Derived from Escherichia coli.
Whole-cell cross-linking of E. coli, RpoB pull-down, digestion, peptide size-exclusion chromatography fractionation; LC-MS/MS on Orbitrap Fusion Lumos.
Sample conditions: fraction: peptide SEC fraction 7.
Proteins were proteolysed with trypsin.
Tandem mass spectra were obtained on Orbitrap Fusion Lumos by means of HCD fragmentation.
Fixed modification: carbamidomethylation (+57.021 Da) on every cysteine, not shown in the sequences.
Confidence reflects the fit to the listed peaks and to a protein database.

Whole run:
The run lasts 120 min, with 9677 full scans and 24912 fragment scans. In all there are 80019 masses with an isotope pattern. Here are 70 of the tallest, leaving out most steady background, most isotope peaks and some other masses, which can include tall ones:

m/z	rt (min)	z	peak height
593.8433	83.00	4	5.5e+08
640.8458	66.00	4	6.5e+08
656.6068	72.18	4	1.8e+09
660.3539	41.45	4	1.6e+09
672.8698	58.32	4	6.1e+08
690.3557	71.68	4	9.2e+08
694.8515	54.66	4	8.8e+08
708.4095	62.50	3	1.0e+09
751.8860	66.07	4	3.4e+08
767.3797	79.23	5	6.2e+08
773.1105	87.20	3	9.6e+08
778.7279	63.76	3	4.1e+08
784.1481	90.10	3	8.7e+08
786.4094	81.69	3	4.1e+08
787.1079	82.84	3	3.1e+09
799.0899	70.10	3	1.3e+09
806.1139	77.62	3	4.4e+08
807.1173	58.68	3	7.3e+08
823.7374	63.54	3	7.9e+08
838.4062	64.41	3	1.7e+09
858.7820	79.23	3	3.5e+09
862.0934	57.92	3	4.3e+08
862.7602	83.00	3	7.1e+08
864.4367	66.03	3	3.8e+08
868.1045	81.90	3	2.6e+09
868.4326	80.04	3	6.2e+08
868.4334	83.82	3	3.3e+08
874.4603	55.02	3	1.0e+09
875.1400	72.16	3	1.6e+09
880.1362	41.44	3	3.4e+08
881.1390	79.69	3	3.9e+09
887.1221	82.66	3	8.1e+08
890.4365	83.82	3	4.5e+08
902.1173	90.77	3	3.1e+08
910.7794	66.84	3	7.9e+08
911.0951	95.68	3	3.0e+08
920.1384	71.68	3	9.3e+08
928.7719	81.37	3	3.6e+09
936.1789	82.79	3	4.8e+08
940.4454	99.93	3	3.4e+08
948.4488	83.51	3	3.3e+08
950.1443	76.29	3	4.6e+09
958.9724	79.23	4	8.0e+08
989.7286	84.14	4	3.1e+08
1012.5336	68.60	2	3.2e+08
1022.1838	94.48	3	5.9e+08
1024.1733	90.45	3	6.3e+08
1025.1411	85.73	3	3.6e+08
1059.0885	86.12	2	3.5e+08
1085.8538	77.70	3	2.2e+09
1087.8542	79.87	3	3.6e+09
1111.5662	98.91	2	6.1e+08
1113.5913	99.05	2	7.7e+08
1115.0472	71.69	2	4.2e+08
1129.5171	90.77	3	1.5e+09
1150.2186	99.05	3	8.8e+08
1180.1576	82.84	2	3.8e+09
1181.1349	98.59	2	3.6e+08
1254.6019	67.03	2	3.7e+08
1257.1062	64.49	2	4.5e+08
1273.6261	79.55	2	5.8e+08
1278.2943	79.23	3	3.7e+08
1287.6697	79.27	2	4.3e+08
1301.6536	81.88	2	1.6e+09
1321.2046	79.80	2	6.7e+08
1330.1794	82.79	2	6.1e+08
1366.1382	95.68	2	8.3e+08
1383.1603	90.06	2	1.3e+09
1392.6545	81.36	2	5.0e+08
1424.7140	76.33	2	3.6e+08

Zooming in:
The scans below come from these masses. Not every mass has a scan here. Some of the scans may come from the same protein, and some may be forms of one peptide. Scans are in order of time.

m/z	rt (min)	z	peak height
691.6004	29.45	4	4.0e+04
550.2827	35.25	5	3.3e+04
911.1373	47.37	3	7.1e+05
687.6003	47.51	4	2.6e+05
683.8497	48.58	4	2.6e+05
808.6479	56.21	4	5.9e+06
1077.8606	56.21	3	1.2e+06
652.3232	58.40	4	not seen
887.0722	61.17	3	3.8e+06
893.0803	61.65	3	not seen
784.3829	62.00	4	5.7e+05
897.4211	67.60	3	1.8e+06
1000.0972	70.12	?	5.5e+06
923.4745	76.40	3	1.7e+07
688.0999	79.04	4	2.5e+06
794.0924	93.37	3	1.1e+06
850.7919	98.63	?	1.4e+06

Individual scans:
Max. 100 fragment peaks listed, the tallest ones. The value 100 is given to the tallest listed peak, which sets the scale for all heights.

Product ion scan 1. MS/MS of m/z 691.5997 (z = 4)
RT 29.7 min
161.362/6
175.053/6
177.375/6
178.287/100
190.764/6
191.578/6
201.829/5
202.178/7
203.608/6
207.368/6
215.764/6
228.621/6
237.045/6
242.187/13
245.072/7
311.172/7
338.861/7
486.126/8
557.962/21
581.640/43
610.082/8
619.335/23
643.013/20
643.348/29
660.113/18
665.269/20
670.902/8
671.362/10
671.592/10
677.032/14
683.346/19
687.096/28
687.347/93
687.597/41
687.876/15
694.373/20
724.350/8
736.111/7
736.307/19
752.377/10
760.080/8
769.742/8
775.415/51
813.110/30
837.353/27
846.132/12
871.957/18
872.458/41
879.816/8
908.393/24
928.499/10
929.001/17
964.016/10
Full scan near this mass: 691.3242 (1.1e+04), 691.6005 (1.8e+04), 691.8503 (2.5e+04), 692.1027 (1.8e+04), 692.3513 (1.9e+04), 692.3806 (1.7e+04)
Sequence: NVKPVHQM(ox)LHSVGLDALATANDM(ox)NR
Confidence in the match: 0.90
From: Sulfite reductase [NADPH] hemoprotein beta-component (cysI, Q8X7U2)
Peak assignments: 665.269 [y(5)]; 736.307 [y(6)]; 837.353 [y(7)]; 908.393 [y(8)]; 557.962 [b(15) 3+]; 871.957 [b(16) 2+]; 581.640 [b(16) 3+]; 928.499 [b(17) 2+]; 619.335 [b(17) 3+]; 964.016 [b(18) 2+]; 643.013 [b(18) 3+]; 687.096 [prec-H2O 4+]; 687.347 [prec-NH3 4+]; 643.348 [b(18) 3+ isotope]; 687.597 [prec-NH3 4+ isotope]; 929.001 [b(17) 2+ isotope]

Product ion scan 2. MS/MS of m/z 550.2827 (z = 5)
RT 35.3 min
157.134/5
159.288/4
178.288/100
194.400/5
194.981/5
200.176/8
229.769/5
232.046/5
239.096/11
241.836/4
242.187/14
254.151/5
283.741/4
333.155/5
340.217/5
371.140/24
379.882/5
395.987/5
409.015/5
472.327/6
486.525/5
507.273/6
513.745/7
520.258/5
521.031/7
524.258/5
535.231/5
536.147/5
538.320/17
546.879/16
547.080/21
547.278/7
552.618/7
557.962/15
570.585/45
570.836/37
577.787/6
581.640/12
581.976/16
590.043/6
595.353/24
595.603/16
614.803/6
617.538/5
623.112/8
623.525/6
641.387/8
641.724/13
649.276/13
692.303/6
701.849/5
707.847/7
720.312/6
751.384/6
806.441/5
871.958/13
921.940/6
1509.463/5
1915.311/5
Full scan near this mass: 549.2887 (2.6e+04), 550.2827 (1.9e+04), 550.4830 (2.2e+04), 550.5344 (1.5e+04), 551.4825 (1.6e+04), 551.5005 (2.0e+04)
Relative to scan 1, this peptide measures about 15.99 Da lighter. Shared peaks include scan 1's b(15) 3+, b(16) 2+ and b(16) 3+. Moved by the same mass: scan 1's y(5) to 649.276, y(6) to 720.312.
Sequence: NVKPVHQM(ox)LHSVGLDALATANDMNR
Confidence in the match: 0.60
From: Sulfite reductase [NADPH] hemoprotein beta-component (cysI, Q8X7U2), if the peptide is right
Peak assignments: 535.231 [y(4)]; 649.276 [y(5)]; 720.312 [y(6)]; 557.962 [b(15) 3+]; 871.958 [b(16) 2+]; 581.640 [b(16) 3+]; 546.879 [prec-NH3 5+]; 547.080 [prec-NH3 5+ isotope]; 547.278 [prec-NH3 5+ 2nd isotope]; 581.976 [b(16) 3+ isotope]

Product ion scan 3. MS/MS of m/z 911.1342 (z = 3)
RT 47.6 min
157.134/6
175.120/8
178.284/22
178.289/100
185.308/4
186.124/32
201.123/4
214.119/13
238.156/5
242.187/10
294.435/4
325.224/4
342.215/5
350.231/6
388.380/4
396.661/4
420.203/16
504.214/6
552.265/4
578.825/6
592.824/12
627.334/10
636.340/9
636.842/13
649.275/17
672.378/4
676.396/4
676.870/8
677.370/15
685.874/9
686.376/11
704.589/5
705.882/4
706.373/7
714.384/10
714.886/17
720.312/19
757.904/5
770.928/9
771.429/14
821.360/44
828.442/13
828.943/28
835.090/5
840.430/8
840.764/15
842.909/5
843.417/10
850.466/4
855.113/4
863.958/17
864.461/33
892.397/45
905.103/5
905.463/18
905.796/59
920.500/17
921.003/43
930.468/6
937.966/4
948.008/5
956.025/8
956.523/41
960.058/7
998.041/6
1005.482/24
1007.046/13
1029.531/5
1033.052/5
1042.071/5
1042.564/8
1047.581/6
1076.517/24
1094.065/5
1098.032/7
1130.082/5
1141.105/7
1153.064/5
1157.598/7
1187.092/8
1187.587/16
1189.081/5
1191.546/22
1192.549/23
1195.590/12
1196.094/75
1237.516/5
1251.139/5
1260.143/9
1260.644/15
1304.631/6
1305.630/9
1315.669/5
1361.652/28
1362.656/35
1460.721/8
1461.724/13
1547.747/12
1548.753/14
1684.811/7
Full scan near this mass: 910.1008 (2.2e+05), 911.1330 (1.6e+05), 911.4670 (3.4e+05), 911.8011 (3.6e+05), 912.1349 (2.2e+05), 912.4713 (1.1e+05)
Sequence: NVKPVHQMLHSVGLDALATANDMNR
Confidence in the match: 0.99
From: Sulfite reductase [NADPH] hemoprotein beta-component (cysI, Q8X7U2)
Peak assignments: 175.120 [y(1)]; 420.203 [y(3)]; 649.275 [y(5)]; 720.312 [y(6)]; 821.360 [y(7)]; 892.397 [y(8)]; 1005.482 [y(9)]; 1076.517 [y(10)]; 1191.546 [y(11)]; 1304.631 [y(12)]; 1361.652 [y(13)]; 1460.721 [y(14)]; 1547.747 [y(15)]; 1684.811 [y(16)]; 842.909 [y(16) 2+]; 1195.590 [y(22) 2+]; 214.119 [b(2)]; 342.215 [b(3)]; 1047.581 [b(9)]; 592.824 [b(10) 2+]; 636.340 [b(11) 2+]; 685.874 [b(12) 2+]; 714.384 [b(13) 2+]; 770.928 [b(14) 2+]; 828.442 [b(15) 2+]; 863.958 [b(16) 2+]; 920.500 [b(17) 2+]; 956.025 [b(18) 2+]; 1042.071 [b(20) 2+]; 1251.139 [y(23)-NH3 2+]; 627.334 [b(11)-H2O 2+]; 676.870 [b(12)-H2O 2+]; 1033.052 [b(20)-H2O 2+]; 186.124 [a(2)]; 905.463 [prec-NH3 3+]; 325.224 [internal VKP]; 706.373 [internal PVHQML]; 636.842 [b(11) 2+ isotope]; 686.376 [b(12) 2+ isotope]; 714.886 [b(13) 2+ isotope]; 771.429 [b(14) 2+ isotope]; 843.417 [y(16) 2+ isotope]; 864.461 [b(16) 2+ isotope]; 1042.564 [b(20) 2+ isotope]; 1192.549 [y(11) isotope]; 1305.630 [y(12) isotope]; 1362.656 [y(13) isotope]; 1461.724 [y(14) isotope]; 1548.753 [y(15) isotope]

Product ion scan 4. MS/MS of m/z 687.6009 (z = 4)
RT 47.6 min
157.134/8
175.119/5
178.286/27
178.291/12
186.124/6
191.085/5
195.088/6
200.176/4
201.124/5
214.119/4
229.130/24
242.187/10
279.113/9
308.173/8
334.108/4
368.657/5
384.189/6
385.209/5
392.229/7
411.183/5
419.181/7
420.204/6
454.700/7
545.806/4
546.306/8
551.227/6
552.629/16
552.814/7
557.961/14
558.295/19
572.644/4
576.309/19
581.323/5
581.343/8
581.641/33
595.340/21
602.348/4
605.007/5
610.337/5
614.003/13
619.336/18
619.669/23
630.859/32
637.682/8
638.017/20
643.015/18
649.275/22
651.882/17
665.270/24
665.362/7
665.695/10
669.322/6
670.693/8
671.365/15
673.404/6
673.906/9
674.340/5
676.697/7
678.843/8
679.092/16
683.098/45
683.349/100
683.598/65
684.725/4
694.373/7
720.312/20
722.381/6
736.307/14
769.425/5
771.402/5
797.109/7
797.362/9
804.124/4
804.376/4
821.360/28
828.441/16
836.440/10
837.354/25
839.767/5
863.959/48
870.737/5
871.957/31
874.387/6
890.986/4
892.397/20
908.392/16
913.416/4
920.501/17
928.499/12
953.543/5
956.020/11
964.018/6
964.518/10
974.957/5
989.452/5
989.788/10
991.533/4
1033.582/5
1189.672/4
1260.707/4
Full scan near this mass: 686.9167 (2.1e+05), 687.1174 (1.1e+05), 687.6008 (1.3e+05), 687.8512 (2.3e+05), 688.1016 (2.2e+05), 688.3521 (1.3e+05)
Compared with scan 1, this peptide measures about 16.00 Da lighter. The peaks in common include scan 1's b(15) 3+, b(16) 2+, b(16) 3+, b(17) 2+, b(17) 3+, b(18) 2+ and b(18) 3+. Shifted by that mass: that scan's y(5) to 649.275, y(6) to 720.312, y(7) to 821.360, y(8) to 892.397.
Sequence: NVKPVHQM(ox)LHSVGLDALATANDMNR
Confidence in the match: 0.80
Competing matches: NVKPVHQMLHSVGLDALATANDM(ox)NR, 0.10
From: Sulfite reductase [NADPH] hemoprotein beta-component (cysI, Q8X7U2)
Peak assignments for the first candidate: 175.119 [y(1)]; 420.204 [y(3)]; 649.275 [y(5)]; 720.312 [y(6)]; 821.360 [y(7)]; 411.183 [y(7) 2+]; 892.397 [y(8)]; 214.119 [b(2)]; 722.381 [b(13) 2+]; 836.440 [b(15) 2+]; 557.961 [b(15) 3+]; 871.957 [b(16) 2+]; 581.641 [b(16) 3+]; 928.499 [b(17) 2+]; 619.336 [b(17) 3+]; 964.018 [b(18) 2+]; 643.015 [b(18) 3+]; 676.697 [b(19) 3+]; 874.387 [y(8)-H2O]; 186.124 [a(2)]; 683.098 [prec-H2O 4+]; 683.349 [prec-NH3 4+]; 385.209 [internal VGLD]; 558.295 [b(15) 3+ isotope]; 619.669 [b(17) 3+ isotope]; 683.598 [prec-NH3 4+ isotope]; 964.518 [b(18) 2+ isotope]

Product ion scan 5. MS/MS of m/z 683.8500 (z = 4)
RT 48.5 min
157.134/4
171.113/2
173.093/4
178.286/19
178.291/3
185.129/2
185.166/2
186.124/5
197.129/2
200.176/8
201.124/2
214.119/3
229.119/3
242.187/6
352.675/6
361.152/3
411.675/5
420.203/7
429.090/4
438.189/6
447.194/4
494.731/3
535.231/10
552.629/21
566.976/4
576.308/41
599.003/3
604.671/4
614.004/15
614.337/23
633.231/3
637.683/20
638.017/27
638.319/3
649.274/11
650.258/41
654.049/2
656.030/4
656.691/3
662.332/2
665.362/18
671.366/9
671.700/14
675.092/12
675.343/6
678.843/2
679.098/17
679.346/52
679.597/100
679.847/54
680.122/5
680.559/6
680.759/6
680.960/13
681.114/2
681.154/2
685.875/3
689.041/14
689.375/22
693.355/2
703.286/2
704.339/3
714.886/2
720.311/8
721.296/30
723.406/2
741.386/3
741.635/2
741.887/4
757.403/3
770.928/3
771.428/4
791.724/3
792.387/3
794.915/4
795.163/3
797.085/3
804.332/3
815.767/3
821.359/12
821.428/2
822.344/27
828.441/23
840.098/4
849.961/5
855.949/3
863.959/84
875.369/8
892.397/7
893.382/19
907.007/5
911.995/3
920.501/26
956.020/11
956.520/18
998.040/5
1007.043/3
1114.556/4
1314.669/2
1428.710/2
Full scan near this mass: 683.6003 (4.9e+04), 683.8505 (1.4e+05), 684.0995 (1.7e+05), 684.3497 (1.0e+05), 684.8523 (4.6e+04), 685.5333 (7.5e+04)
Against scan 3, this peptide measures about 0.99 Da heavier. The peaks in common include that scan's b(2), b(12) 2+, b(14) 2+, b(15) 2+, b(16) 2+, b(17) 2+, b(18) 2+ and y(3). Shifted by that mass: that scan's y(5) to 650.258, y(6) to 721.296, y(7) to 822.344, y(8) to 893.382.
Sequence: NVKPVHQMLHSVGLDALATAN(deam)DMNR
Confidence in the match: 0.90
From: Sulfite reductase [NADPH] hemoprotein beta-component (cysI, Q8X7U2)
Peak assignments: 420.203 [y(3)]; 535.231 [y(4)]; 650.258 [y(5)]; 721.296 [y(6)]; 361.152 [y(6) 2+]; 822.344 [y(7)]; 411.675 [y(7) 2+]; 893.382 [y(8)]; 447.194 [y(8) 2+]; 214.119 [b(2)]; 685.875 [b(12) 2+]; 770.928 [b(14) 2+]; 828.441 [b(15) 2+]; 552.629 [b(15) 3+]; 863.959 [b(16) 2+]; 576.308 [b(16) 3+]; 920.501 [b(17) 2+]; 614.004 [b(17) 3+]; 956.020 [b(18) 2+]; 637.683 [b(18) 3+]; 671.366 [b(19) 3+]; 633.231 [y(5)-NH3]; 703.286 [y(6)-H2O]; 804.332 [y(7)-H2O]; 875.369 [y(8)-H2O]; 438.189 [y(8)-H2O 2+]; 494.731 [y(9)-H2O 2+]; 911.995 [b(17)-NH3 2+]; 998.040 [b(19)-NH3 2+]; 186.124 [a(2)]; 679.346 [prec-H2O 4+]; 679.597 [prec-NH3 4+]; 157.134 [internal AL-CO]; 171.113 [internal GL]; 173.093 [internal AT]; 185.129 [internal AL]; 197.129 [internal PV]; 201.124 [internal LD-CO]; 229.119 [internal LD]; 614.337 [b(17) 3+ isotope]; 638.017 [b(18) 3+ isotope]; 671.700 [b(19) 3+ isotope]; 679.847 [prec-NH3 4+ isotope]; 771.428 [b(14) 2+ isotope]; 956.520 [b(18) 2+ isotope]

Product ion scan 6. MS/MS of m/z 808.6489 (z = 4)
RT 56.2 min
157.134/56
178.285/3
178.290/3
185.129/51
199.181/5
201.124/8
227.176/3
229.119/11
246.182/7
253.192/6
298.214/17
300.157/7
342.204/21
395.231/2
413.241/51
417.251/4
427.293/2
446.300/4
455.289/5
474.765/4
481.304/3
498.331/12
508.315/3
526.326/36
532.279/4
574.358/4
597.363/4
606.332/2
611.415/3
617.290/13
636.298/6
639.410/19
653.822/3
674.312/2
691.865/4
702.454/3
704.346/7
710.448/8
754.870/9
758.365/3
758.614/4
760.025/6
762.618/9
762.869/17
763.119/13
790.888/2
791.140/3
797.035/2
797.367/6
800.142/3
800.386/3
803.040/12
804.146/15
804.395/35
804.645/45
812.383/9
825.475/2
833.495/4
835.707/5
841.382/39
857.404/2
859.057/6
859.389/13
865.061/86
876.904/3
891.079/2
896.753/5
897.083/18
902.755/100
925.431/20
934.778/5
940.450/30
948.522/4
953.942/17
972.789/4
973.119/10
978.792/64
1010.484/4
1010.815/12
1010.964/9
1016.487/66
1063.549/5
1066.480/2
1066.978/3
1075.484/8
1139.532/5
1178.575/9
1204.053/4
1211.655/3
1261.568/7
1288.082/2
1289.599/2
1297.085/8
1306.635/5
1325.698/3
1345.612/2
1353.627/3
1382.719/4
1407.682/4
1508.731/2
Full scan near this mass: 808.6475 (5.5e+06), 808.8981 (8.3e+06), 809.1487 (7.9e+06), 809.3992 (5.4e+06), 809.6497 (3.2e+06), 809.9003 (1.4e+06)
Sequence: ALLDILADEKENGPEDTTQDDDMKQSIVK
Confidence in the match: 0.99
From: RNA polymerase sigma factor RpoS (rpoS, P13445)
Peak assignments: 246.182 [y(2)]; 446.300 [y(4)]; 574.358 [y(5)]; 702.454 [y(6)]; 833.495 [y(7)]; 417.251 [y(7) 2+]; 948.522 [y(8)]; 474.765 [y(8) 2+]; 1063.549 [y(9)]; 532.279 [y(9) 2+]; 1178.575 [y(10)]; 1306.635 [y(11)]; 653.822 [y(11) 2+]; 1407.682 [y(12)]; 704.346 [y(12) 2+]; 1508.731 [y(13)]; 754.870 [y(13) 2+]; 812.383 [y(14) 2+]; 876.904 [y(15) 2+]; 925.431 [y(16) 2+]; 617.290 [y(16) 3+]; 953.942 [y(17) 2+]; 636.298 [y(17) 3+]; 1010.964 [y(18) 2+]; 674.312 [y(18) 3+]; 1075.484 [y(19) 2+]; 1139.532 [y(20) 2+]; 760.025 [y(20) 3+]; 1204.053 [y(21) 2+]; 803.040 [y(21) 3+]; 1261.568 [y(22) 2+]; 841.382 [y(22) 3+]; 1297.085 [y(23) 2+]; 865.061 [y(23) 3+]; 1353.627 [y(24) 2+]; 902.755 [y(24) 3+]; 940.450 [y(25) 3+]; 978.792 [y(26) 3+]; 1016.487 [y(27) 3+]; 762.618 [y(27) 4+]; 790.888 [y(28) 4+]; 185.129 [b(2)]; 298.214 [b(3)]; 413.241 [b(4)]; 526.326 [b(5)]; 639.410 [b(6)]; 710.448 [b(7)]; 825.475 [b(8)]; 1211.655 [b(11)]; 606.332 [b(11) 2+]; 1325.698 [b(12)]; 1382.719 [b(13)]; 691.865 [b(13) 2+]; 1289.599 [y(11)-NH3]; 1066.480 [y(19)-H2O 2+]; 1066.978 [y(19)-NH3 2+]; 1288.082 [y(23)-H2O 2+]; 395.231 [b(4)-H2O]; 508.315 [b(5)-H2O]; 157.134 [a(2)]; 498.331 [a(5)]; 611.415 [a(6)]; 804.146 [prec-H2O 4+]; 804.395 [prec-NH3 4+]; 199.181 [internal LL-CO]; 201.124 [internal SI]; 227.176 [internal LL]; 229.119 [internal LD]; 300.157 [internal LAD]; 342.204 [internal LLD]; 455.289 [internal LLDI]; 762.869 [y(27) 4+ isotope]; 763.119 [y(27) 4+ 2nd isotope]; 791.140 [y(28) 4+ isotope]; 804.645 [prec-NH3 4+ isotope]

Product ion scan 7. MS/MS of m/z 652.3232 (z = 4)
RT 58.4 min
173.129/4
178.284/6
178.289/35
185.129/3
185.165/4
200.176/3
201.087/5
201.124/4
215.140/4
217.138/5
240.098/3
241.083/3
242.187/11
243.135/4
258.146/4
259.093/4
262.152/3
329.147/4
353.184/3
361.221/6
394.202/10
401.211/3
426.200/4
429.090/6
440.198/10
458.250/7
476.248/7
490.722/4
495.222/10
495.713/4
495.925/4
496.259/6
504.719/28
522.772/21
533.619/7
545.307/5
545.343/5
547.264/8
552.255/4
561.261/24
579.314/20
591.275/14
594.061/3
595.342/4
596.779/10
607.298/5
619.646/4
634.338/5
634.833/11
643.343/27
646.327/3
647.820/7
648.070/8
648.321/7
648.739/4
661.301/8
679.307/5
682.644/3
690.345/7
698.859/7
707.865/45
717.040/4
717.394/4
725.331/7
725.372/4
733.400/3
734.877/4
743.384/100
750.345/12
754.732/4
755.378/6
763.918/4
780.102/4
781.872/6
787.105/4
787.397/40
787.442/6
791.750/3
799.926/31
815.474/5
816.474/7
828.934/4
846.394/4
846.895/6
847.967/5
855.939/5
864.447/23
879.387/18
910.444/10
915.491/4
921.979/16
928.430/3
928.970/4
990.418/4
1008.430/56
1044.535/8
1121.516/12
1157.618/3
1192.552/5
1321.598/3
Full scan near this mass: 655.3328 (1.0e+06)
Sequence: no confident match

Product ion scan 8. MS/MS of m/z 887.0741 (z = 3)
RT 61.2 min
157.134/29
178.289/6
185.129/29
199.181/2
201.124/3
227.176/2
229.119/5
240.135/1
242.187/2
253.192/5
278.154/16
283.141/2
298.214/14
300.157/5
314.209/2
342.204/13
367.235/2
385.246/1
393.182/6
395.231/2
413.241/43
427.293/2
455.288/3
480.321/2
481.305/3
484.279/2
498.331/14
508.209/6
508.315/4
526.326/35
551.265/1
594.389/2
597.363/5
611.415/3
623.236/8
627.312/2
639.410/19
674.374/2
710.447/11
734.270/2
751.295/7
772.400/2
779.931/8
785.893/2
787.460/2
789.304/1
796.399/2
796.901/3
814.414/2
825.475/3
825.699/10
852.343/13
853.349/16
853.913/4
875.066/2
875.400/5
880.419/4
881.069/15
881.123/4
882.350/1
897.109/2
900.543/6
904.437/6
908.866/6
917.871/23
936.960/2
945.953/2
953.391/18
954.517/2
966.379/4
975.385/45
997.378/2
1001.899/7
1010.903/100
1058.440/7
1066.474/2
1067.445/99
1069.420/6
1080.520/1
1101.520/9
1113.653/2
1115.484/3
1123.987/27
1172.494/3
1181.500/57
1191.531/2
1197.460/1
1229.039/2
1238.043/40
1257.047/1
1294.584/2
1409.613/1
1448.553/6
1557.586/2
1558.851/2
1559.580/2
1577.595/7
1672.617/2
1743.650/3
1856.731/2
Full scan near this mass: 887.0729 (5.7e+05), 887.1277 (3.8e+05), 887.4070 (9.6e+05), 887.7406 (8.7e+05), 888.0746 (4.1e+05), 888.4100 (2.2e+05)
Relative to scan 6, the neutral mass is about 572.37 Da lighter. The peaks in common include scan 6's b(2), b(3), b(4), b(5), b(6), b(7) and b(8). Moved by the same mass, divided by the ion's charge: that scan's y(19) 2+ to 789.304 (y(14) 2+ here), y(20) 2+ to 853.349 (y(15) 2+ here), y(21) 2+ to 917.871 (y(16) 2+ here), y(22) 2+ to 975.385 (y(17) 2+ here), y(23) 2+ to 1010.903 (y(18) 2+ here).
Sequence: ALLDILADEKEN(-nh3)GPEDTTQDDDMK
Confidence in the match: 0.70
From: RNA polymerase sigma factor RpoS (rpoS, P13445), if the peptide is right
Peak assignments: 278.154 [y(2)]; 393.182 [y(3)]; 508.209 [y(4)]; 623.236 [y(5)]; 751.295 [y(6)]; 852.343 [y(7)]; 953.391 [y(8)]; 1197.460 [y(10)]; 1448.553 [y(13)]; 1577.595 [y(14)]; 789.304 [y(14) 2+]; 853.349 [y(15) 2+]; 917.871 [y(16) 2+]; 975.385 [y(17) 2+]; 1010.903 [y(18) 2+]; 1067.445 [y(19) 2+]; 1123.987 [y(20) 2+]; 1181.500 [y(21) 2+]; 1238.043 [y(22) 2+]; 825.699 [y(22) 3+]; 1294.584 [y(23) 2+]; 185.129 [b(2)]; 298.214 [b(3)]; 413.241 [b(4)]; 526.326 [b(5)]; 639.410 [b(6)]; 710.447 [b(7)]; 825.475 [b(8)]; 954.517 [b(9)]; 796.399 [b(15) 2+]; 853.913 [b(16) 2+]; 904.437 [b(17) 2+]; 1191.531 [b(22) 2+]; 1257.047 [b(23) 2+]; 734.270 [y(6)-NH3]; 1559.580 [y(14)-H2O]; 908.866 [y(16)-H2O 2+]; 966.379 [y(17)-H2O 2+]; 1001.899 [y(18)-H2O 2+]; 1058.440 [y(19)-H2O 2+]; 1115.484 [y(20)-NH3 2+]; 1172.494 [y(21)-H2O 2+]; 1229.039 [y(22)-H2O 2+]; 395.231 [b(4)-H2O]; 508.315 [b(5)-H2O]; 945.953 [b(18)-H2O 2+]; 157.134 [a(2)]; 385.246 [a(4)]; 498.331 [a(5)]; 611.415 [a(6)]; 881.069 [prec-H2O 3+]; 199.181 [internal LL-CO]; 201.124 [internal LD-CO]; 227.176 [internal LL]; 229.119 [internal LD]; 300.157 [internal LAD]; 342.204 [internal LLD]; 455.288 [internal LLDI]; 796.901 [b(15) 2+ isotope]

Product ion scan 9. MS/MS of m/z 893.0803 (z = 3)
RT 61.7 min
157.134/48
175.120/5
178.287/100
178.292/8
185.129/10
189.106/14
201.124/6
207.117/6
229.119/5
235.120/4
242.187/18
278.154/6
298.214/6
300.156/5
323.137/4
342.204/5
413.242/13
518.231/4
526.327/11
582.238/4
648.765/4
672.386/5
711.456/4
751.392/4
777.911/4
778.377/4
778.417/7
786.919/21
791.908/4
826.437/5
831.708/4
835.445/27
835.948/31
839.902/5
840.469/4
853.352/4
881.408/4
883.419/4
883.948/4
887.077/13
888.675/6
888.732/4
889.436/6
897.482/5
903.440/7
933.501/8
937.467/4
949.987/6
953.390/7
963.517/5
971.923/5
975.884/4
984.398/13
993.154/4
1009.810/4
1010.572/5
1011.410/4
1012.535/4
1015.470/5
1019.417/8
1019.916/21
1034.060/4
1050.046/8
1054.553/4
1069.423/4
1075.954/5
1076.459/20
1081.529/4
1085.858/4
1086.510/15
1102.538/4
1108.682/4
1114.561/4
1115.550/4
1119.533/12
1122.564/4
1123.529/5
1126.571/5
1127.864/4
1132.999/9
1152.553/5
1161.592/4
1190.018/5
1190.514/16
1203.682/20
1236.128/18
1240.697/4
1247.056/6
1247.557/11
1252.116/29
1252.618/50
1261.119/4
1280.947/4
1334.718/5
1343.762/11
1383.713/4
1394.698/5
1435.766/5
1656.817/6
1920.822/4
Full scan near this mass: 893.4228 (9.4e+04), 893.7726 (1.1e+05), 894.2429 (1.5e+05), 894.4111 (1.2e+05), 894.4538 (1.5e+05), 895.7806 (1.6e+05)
Compared with scan 6, this peptide measures about 554.35 Da lighter. Recurring here: scan 6's b(2), b(3), b(4) and b(5). Moved by the same mass, divided by the ion's charge: scan 6's y(22) 2+ to 984.398 (y(17) 2+ here), y(23) 2+ to 1019.916 (y(18) 2+ here), y(24) 2+ to 1076.459 (y(19) 2+ here), y(27) 3+ to 831.708 (y(22) 3+ here).
Sequence: ALLDILADEKEN(deam)GPEDTTQDDDMK
Confidence in the match: 0.85
From: RNA polymerase sigma factor RpoS (rpoS, P13445)
Peak assignments: 278.154 [y(2)]; 953.390 [y(8)]; 984.398 [y(17) 2+]; 1019.916 [y(18) 2+]; 1076.459 [y(19) 2+]; 1132.999 [y(20) 2+]; 1190.514 [y(21) 2+]; 1247.056 [y(22) 2+]; 831.708 [y(22) 3+]; 185.129 [b(2)]; 298.214 [b(3)]; 413.242 [b(4)]; 526.327 [b(5)]; 1383.713 [b(13)]; 853.352 [y(15)-H2O 2+]; 975.884 [y(17)-NH3 2+]; 1011.410 [y(18)-NH3 2+]; 157.134 [a(2)]; 887.077 [prec-H2O 3+]; 300.156 [internal LAD]; 342.204 [internal LLD]; 1247.557 [y(22) 2+ isotope]

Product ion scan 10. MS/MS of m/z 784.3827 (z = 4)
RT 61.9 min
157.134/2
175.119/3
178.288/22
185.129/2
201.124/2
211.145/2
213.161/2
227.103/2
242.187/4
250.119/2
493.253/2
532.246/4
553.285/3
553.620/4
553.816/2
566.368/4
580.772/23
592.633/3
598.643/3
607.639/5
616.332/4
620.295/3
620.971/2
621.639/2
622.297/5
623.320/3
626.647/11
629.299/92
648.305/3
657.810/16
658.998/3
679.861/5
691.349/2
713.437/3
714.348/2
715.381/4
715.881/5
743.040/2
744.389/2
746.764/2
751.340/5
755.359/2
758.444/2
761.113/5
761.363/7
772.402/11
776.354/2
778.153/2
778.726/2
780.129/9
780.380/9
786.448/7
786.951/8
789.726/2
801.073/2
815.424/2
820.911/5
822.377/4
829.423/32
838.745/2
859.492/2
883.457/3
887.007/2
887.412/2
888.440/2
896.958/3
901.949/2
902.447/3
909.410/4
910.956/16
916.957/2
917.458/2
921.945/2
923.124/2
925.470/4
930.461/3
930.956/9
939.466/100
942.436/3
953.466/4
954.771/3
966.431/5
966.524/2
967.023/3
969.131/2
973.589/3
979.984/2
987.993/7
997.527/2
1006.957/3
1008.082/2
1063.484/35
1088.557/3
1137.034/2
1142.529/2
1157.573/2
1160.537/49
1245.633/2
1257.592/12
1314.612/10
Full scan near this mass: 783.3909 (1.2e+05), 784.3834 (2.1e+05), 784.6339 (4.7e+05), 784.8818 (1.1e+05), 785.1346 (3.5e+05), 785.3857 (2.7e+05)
Sequence: KAFDLGITHFDLANNYGPPPGSAEENFGR
Confidence in the match: 0.99
From: L-glyceraldehyde 3-phosphate reductase (gpr, Q8X529)
Peak assignments: 175.119 [y(1)]; 493.253 [y(4)]; 622.297 [y(5)]; 751.340 [y(6)]; 822.377 [y(7)]; 909.410 [y(8)]; 966.431 [y(9)]; 1063.484 [y(10)]; 532.246 [y(10) 2+]; 1160.537 [y(11)]; 580.772 [y(11) 2+]; 1257.592 [y(12)]; 629.299 [y(12) 2+]; 1314.612 [y(13)]; 657.810 [y(13) 2+]; 1245.633 [b(11)]; 623.320 [b(11) 2+]; 679.861 [b(12) 2+]; 715.381 [b(13) 2+]; 772.402 [b(14) 2+]; 829.423 [b(15) 2+]; 553.285 [b(15) 3+]; 910.956 [b(16) 2+]; 607.639 [b(16) 3+]; 939.466 [b(17) 2+]; 626.647 [b(17) 3+]; 987.993 [b(18) 2+]; 658.998 [b(18) 3+]; 691.349 [b(19) 3+]; 1142.529 [y(11)-H2O]; 620.295 [y(12)-H2O 2+]; 820.911 [b(15)-NH3 2+]; 901.949 [b(16)-H2O 2+]; 902.447 [b(16)-NH3 2+]; 930.461 [b(17)-H2O 2+]; 930.956 [b(17)-NH3 2+]; 780.129 [prec-NH3 4+]; 157.134 [internal LA-CO]; 185.129 [internal LA]; 553.620 [b(15) 3+ isotope]; 715.881 [b(13) 2+ isotope]; 780.380 [prec-NH3 4+ isotope]

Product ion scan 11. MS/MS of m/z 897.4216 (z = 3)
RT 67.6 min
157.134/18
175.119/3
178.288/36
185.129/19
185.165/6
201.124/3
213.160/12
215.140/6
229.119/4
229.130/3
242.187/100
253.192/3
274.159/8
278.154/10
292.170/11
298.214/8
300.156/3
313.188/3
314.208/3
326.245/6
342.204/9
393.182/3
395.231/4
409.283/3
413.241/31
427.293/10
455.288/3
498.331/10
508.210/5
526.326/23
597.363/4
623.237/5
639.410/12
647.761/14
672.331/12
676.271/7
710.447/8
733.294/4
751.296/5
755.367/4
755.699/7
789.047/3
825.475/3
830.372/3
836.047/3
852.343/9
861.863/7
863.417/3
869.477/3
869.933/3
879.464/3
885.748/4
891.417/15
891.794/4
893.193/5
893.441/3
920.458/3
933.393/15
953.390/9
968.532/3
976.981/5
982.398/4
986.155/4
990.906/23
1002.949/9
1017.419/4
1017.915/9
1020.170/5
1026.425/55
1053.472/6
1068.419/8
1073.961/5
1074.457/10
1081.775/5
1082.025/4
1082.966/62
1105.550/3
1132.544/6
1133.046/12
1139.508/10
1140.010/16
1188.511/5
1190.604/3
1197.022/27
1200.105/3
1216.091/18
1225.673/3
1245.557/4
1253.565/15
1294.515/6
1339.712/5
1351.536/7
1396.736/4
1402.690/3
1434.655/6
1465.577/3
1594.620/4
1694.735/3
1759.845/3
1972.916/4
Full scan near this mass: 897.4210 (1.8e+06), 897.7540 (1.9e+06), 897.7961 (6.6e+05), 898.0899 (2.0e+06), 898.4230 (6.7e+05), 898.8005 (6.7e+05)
Relative to scan 9, the neutral mass is about 13.02 Da heavier. Recurring here: that scan's b(2), b(3), b(4), b(5), y(2) and y(8). Shifted by that mass, divided by the ion's charge: scan 9's b(13) to 1396.736, y(17) 2+ to 990.906, y(18) 2+ to 1026.425, y(19) 2+ to 1082.966, y(20) 2+ to 1139.508.
Sequence: ALLDILADE(me)KENGPEDTTQDDDMK
Confidence in the match: 0.90
From: RNA polymerase sigma factor RpoS (rpoS, P13445)
Peak assignments: 278.154 [y(2)]; 393.182 [y(3)]; 508.210 [y(4)]; 623.237 [y(5)]; 751.296 [y(6)]; 852.343 [y(7)]; 953.390 [y(8)]; 1068.419 [y(9)]; 1294.515 [y(11)]; 647.761 [y(11) 2+]; 1351.536 [y(12)]; 676.271 [y(12) 2+]; 1465.577 [y(13)]; 733.294 [y(13) 2+]; 1594.620 [y(14)]; 861.863 [y(15) 2+]; 933.393 [y(16) 2+]; 990.906 [y(17) 2+]; 1026.425 [y(18) 2+]; 1082.966 [y(19) 2+]; 1139.508 [y(20) 2+]; 1197.022 [y(21) 2+]; 1253.565 [y(22) 2+]; 836.047 [y(22) 3+]; 185.129 [b(2)]; 298.214 [b(3)]; 413.241 [b(4)]; 526.326 [b(5)]; 639.410 [b(6)]; 710.447 [b(7)]; 825.475 [b(8)]; 968.532 [b(9)]; 1225.673 [b(11)]; 1339.712 [b(12)]; 1396.736 [b(13)]; 982.398 [y(17)-NH3 2+]; 1017.419 [y(18)-H2O 2+]; 1017.915 [y(18)-NH3 2+]; 1073.961 [y(19)-H2O 2+]; 1074.457 [y(19)-NH3 2+]; 1188.511 [y(21)-NH3 2+]; 395.231 [b(4)-H2O]; 157.134 [a(2)]; 498.331 [a(5)]; 891.417 [prec-H2O 3+]; 201.124 [internal LD-CO]; 229.119 [internal LD]; 300.156 [internal LAD]; 342.204 [internal LLD]; 455.288 [internal LLDI]; 1140.010 [y(20) 2+ isotope]

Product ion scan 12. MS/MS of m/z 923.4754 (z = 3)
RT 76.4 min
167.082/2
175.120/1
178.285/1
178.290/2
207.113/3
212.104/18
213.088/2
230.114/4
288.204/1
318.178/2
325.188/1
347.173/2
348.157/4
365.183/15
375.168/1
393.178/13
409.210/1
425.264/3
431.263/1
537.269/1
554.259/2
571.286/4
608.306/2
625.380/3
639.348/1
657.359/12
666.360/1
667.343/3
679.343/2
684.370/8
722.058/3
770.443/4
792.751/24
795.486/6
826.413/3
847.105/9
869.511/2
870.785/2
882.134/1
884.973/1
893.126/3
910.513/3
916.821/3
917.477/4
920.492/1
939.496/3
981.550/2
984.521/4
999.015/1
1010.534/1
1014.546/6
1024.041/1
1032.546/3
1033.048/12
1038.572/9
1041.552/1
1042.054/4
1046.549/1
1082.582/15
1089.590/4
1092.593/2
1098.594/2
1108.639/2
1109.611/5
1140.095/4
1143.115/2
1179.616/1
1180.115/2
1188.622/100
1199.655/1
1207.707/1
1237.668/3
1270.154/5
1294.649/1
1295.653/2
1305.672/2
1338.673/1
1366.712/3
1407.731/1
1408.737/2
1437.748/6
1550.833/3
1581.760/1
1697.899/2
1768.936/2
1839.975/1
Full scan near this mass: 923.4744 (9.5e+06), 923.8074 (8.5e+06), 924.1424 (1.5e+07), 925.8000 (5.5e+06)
Sequence: GTAYPDPVQAAFIAEQAGADGITVHLR
Confidence in the match: 0.99
From: Pyridoxine 5'-phosphate synthase (pdxJ, P0A795)
Peak assignments: 175.120 [y(1)]; 288.204 [y(2)]; 425.264 [y(3)]; 625.380 [y(5)]; 795.486 [y(7)]; 910.513 [y(8)]; 981.550 [y(9)]; 1038.572 [y(10)]; 1109.611 [y(11)]; 1237.668 [y(12)]; 1366.712 [y(13)]; 1437.748 [y(14)]; 1550.833 [y(15)]; 1697.899 [y(16)]; 1768.936 [y(17)]; 884.973 [y(17) 2+]; 1839.975 [y(18)]; 920.492 [y(18) 2+]; 984.521 [y(19) 2+]; 1082.582 [y(21) 2+]; 1140.095 [y(22) 2+]; 1188.622 [y(23) 2+]; 1270.154 [y(24) 2+]; 847.105 [y(24) 3+]; 1305.672 [y(25) 2+]; 870.785 [y(25) 3+]; 230.114 [b(3)]; 393.178 [b(4)]; 1092.593 [y(11)-NH3]; 1179.616 [y(23)-H2O 2+]; 1180.115 [y(23)-NH3 2+]; 212.104 [b(3)-H2O]; 375.168 [b(4)-H2O]; 365.183 [a(4)]; 917.477 [prec-H2O 3+]; 213.088 [internal PD]; 325.188 [internal PVQ]; 409.210 [internal PDPV]; 537.269 [internal PDPVQ]; 608.306 [internal PDPVQA]

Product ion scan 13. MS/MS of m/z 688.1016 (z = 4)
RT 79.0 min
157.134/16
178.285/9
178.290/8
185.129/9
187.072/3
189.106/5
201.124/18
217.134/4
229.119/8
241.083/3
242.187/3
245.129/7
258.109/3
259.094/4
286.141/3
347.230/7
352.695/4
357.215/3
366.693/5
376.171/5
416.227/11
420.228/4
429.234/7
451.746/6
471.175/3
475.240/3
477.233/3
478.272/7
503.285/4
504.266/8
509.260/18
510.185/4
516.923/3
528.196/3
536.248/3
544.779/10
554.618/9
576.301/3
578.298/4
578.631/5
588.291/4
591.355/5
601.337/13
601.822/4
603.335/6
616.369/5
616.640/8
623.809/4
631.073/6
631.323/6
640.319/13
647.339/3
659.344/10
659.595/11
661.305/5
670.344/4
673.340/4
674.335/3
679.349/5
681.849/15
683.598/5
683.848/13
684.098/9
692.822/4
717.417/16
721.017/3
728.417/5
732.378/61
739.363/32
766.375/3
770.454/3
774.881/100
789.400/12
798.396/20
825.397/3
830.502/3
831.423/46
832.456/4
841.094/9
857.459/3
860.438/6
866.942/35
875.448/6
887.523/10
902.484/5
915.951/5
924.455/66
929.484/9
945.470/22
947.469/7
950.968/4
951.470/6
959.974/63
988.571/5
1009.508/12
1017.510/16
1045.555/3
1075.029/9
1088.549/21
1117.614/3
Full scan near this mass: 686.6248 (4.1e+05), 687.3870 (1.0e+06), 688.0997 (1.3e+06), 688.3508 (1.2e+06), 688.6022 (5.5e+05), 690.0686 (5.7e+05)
Sequence: DIKPFMVADALADFSRDEHLMSLK
Confidence in the match: 0.99
From: Enterobactin synthase component B (entB, P0ADI5)
Peak assignments: 347.230 [y(3)]; 478.272 [y(4)]; 591.355 [y(5)]; 728.417 [y(6)]; 857.459 [y(7)]; 429.234 [y(7) 2+]; 681.849 [y(11) 2+]; 739.363 [y(12) 2+]; 774.881 [y(13) 2+]; 516.923 [y(13) 3+]; 831.423 [y(14) 2+]; 554.618 [y(14) 3+]; 866.942 [y(15) 2+]; 578.298 [y(15) 3+]; 924.455 [y(16) 2+]; 616.640 [y(16) 3+]; 959.974 [y(17) 2+]; 640.319 [y(17) 3+]; 1009.508 [y(18) 2+]; 673.340 [y(18) 3+]; 1075.029 [y(19) 2+]; 798.396 [y(21) 3+]; 841.094 [y(22) 3+]; 631.073 [y(22) 4+]; 659.344 [y(23) 4+]; 229.119 [b(2)]; 357.215 [b(3)]; 601.337 [b(5)]; 732.378 [b(6)]; 366.693 [b(6) 2+]; 416.227 [b(7) 2+]; 902.484 [b(8)]; 451.746 [b(8) 2+]; 1017.510 [b(9)]; 509.260 [b(9) 2+]; 1088.549 [b(10)]; 544.779 [b(10) 2+]; 242.187 [y(2)-H2O]; 420.228 [y(7)-H2O 2+]; 915.951 [y(16)-NH3 2+]; 950.968 [y(17)-H2O 2+]; 951.470 [y(17)-NH3 2+]; 201.124 [a(2)]; 683.598 [prec-H2O 4+]; 683.848 [prec-NH3 4+]; 157.134 [internal AL-CO]; 185.129 [internal AL]; 187.072 [internal AD]; 217.134 [internal PF-CO]; 245.129 [internal PF]; 258.109 [internal ADA]; 286.141 [internal VAD]; 376.171 [internal PFM]; 475.240 [internal PFMV]; 504.266 [internal KPFM]; 661.305 [internal PFMVAD]; 578.631 [y(15) 3+ isotope]; 631.323 [y(22) 4+ isotope]; 659.595 [y(23) 4+ isotope]; 684.098 [prec-NH3 4+ isotope]

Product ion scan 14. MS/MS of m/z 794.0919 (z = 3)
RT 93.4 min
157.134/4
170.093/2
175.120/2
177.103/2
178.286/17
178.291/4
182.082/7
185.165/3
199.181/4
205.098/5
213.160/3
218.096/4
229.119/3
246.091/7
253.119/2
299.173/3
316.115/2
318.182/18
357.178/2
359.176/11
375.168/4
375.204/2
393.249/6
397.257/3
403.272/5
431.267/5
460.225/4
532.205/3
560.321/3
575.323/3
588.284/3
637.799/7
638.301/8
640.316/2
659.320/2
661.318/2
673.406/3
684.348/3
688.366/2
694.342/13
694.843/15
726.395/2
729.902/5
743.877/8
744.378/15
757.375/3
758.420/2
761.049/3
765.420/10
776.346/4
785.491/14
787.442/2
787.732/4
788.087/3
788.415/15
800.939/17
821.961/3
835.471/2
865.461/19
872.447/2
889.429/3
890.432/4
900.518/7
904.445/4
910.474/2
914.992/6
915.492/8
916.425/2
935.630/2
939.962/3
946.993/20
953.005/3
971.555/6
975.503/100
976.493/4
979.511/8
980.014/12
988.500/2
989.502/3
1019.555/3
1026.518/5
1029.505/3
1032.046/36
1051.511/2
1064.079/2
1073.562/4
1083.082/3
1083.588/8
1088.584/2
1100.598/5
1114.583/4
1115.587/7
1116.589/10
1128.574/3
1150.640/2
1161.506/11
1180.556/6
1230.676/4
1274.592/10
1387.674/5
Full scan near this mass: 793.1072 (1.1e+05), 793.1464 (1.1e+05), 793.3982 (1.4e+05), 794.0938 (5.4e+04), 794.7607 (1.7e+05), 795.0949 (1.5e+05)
Sequence: FGLLGYEAATLEDVGREIGLTR
Confidence in the match: 0.90
From: RNA polymerase sigma factor RpoS (rpoS, P13445)
Peak assignments: 175.120 [y(1)]; 729.902 [y(13) 2+]; 765.420 [y(14) 2+]; 800.939 [y(15) 2+]; 865.461 [y(16) 2+]; 946.993 [y(17) 2+]; 975.503 [y(18) 2+]; 1032.046 [y(19) 2+]; 688.366 [y(19) 3+]; 1088.584 [y(20) 2+]; 205.098 [b(2)]; 318.182 [b(3)]; 431.267 [b(4)]; 177.103 [a(2)]; 403.272 [a(4)]; 788.087 [prec-H2O 3+]; 788.415 [prec-NH3 3+]

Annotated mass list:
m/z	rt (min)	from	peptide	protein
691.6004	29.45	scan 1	NVKPVHQM(ox)LHSVGLDALATANDM(ox)NR	cysI
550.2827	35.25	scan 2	NVKPVHQM(ox)LHSVGLDALATANDMNR (uncertain)	cysI, if the peptide is right
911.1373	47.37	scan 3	NVKPVHQMLHSVGLDALATANDMNR	cysI
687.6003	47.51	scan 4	NVKPVHQM(ox)LHSVGLDALATANDMNR (site uncertain)	cysI
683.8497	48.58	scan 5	NVKPVHQMLHSVGLDALATAN(deam)DMNR	cysI
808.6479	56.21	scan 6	ALLDILADEKENGPEDTTQDDDMKQSIVK	rpoS
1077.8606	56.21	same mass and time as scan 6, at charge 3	ALLDILADEKENGPEDTTQDDDMKQSIVK	rpoS
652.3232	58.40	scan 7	not assigned	-
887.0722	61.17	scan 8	ALLDILADEKEN(-nh3)GPEDTTQDDDMK (uncertain)	rpoS, if the peptide is right
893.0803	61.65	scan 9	ALLDILADEKEN(deam)GPEDTTQDDDMK	rpoS
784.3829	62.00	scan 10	KAFDLGITHFDLANNYGPPPGSAEENFGR	gpr
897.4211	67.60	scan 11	ALLDILADE(me)KENGPEDTTQDDDMK	rpoS
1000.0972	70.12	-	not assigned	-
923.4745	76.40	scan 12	GTAYPDPVQAAFIAEQAGADGITVHLR	pdxJ
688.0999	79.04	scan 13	DIKPFMVADALADFSRDEHLMSLK	entB
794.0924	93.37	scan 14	FGLLGYEAATLEDVGREIGLTR	rpoS
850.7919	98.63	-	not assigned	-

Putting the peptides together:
- Scans 6, 9, 11 and 14: 3 peptides of RNA polymerase sigma factor RpoS (rpoS, P13445). These scans cover residues 233-261 and 278-299 of its 330 residues. Scan 8 may belong here too.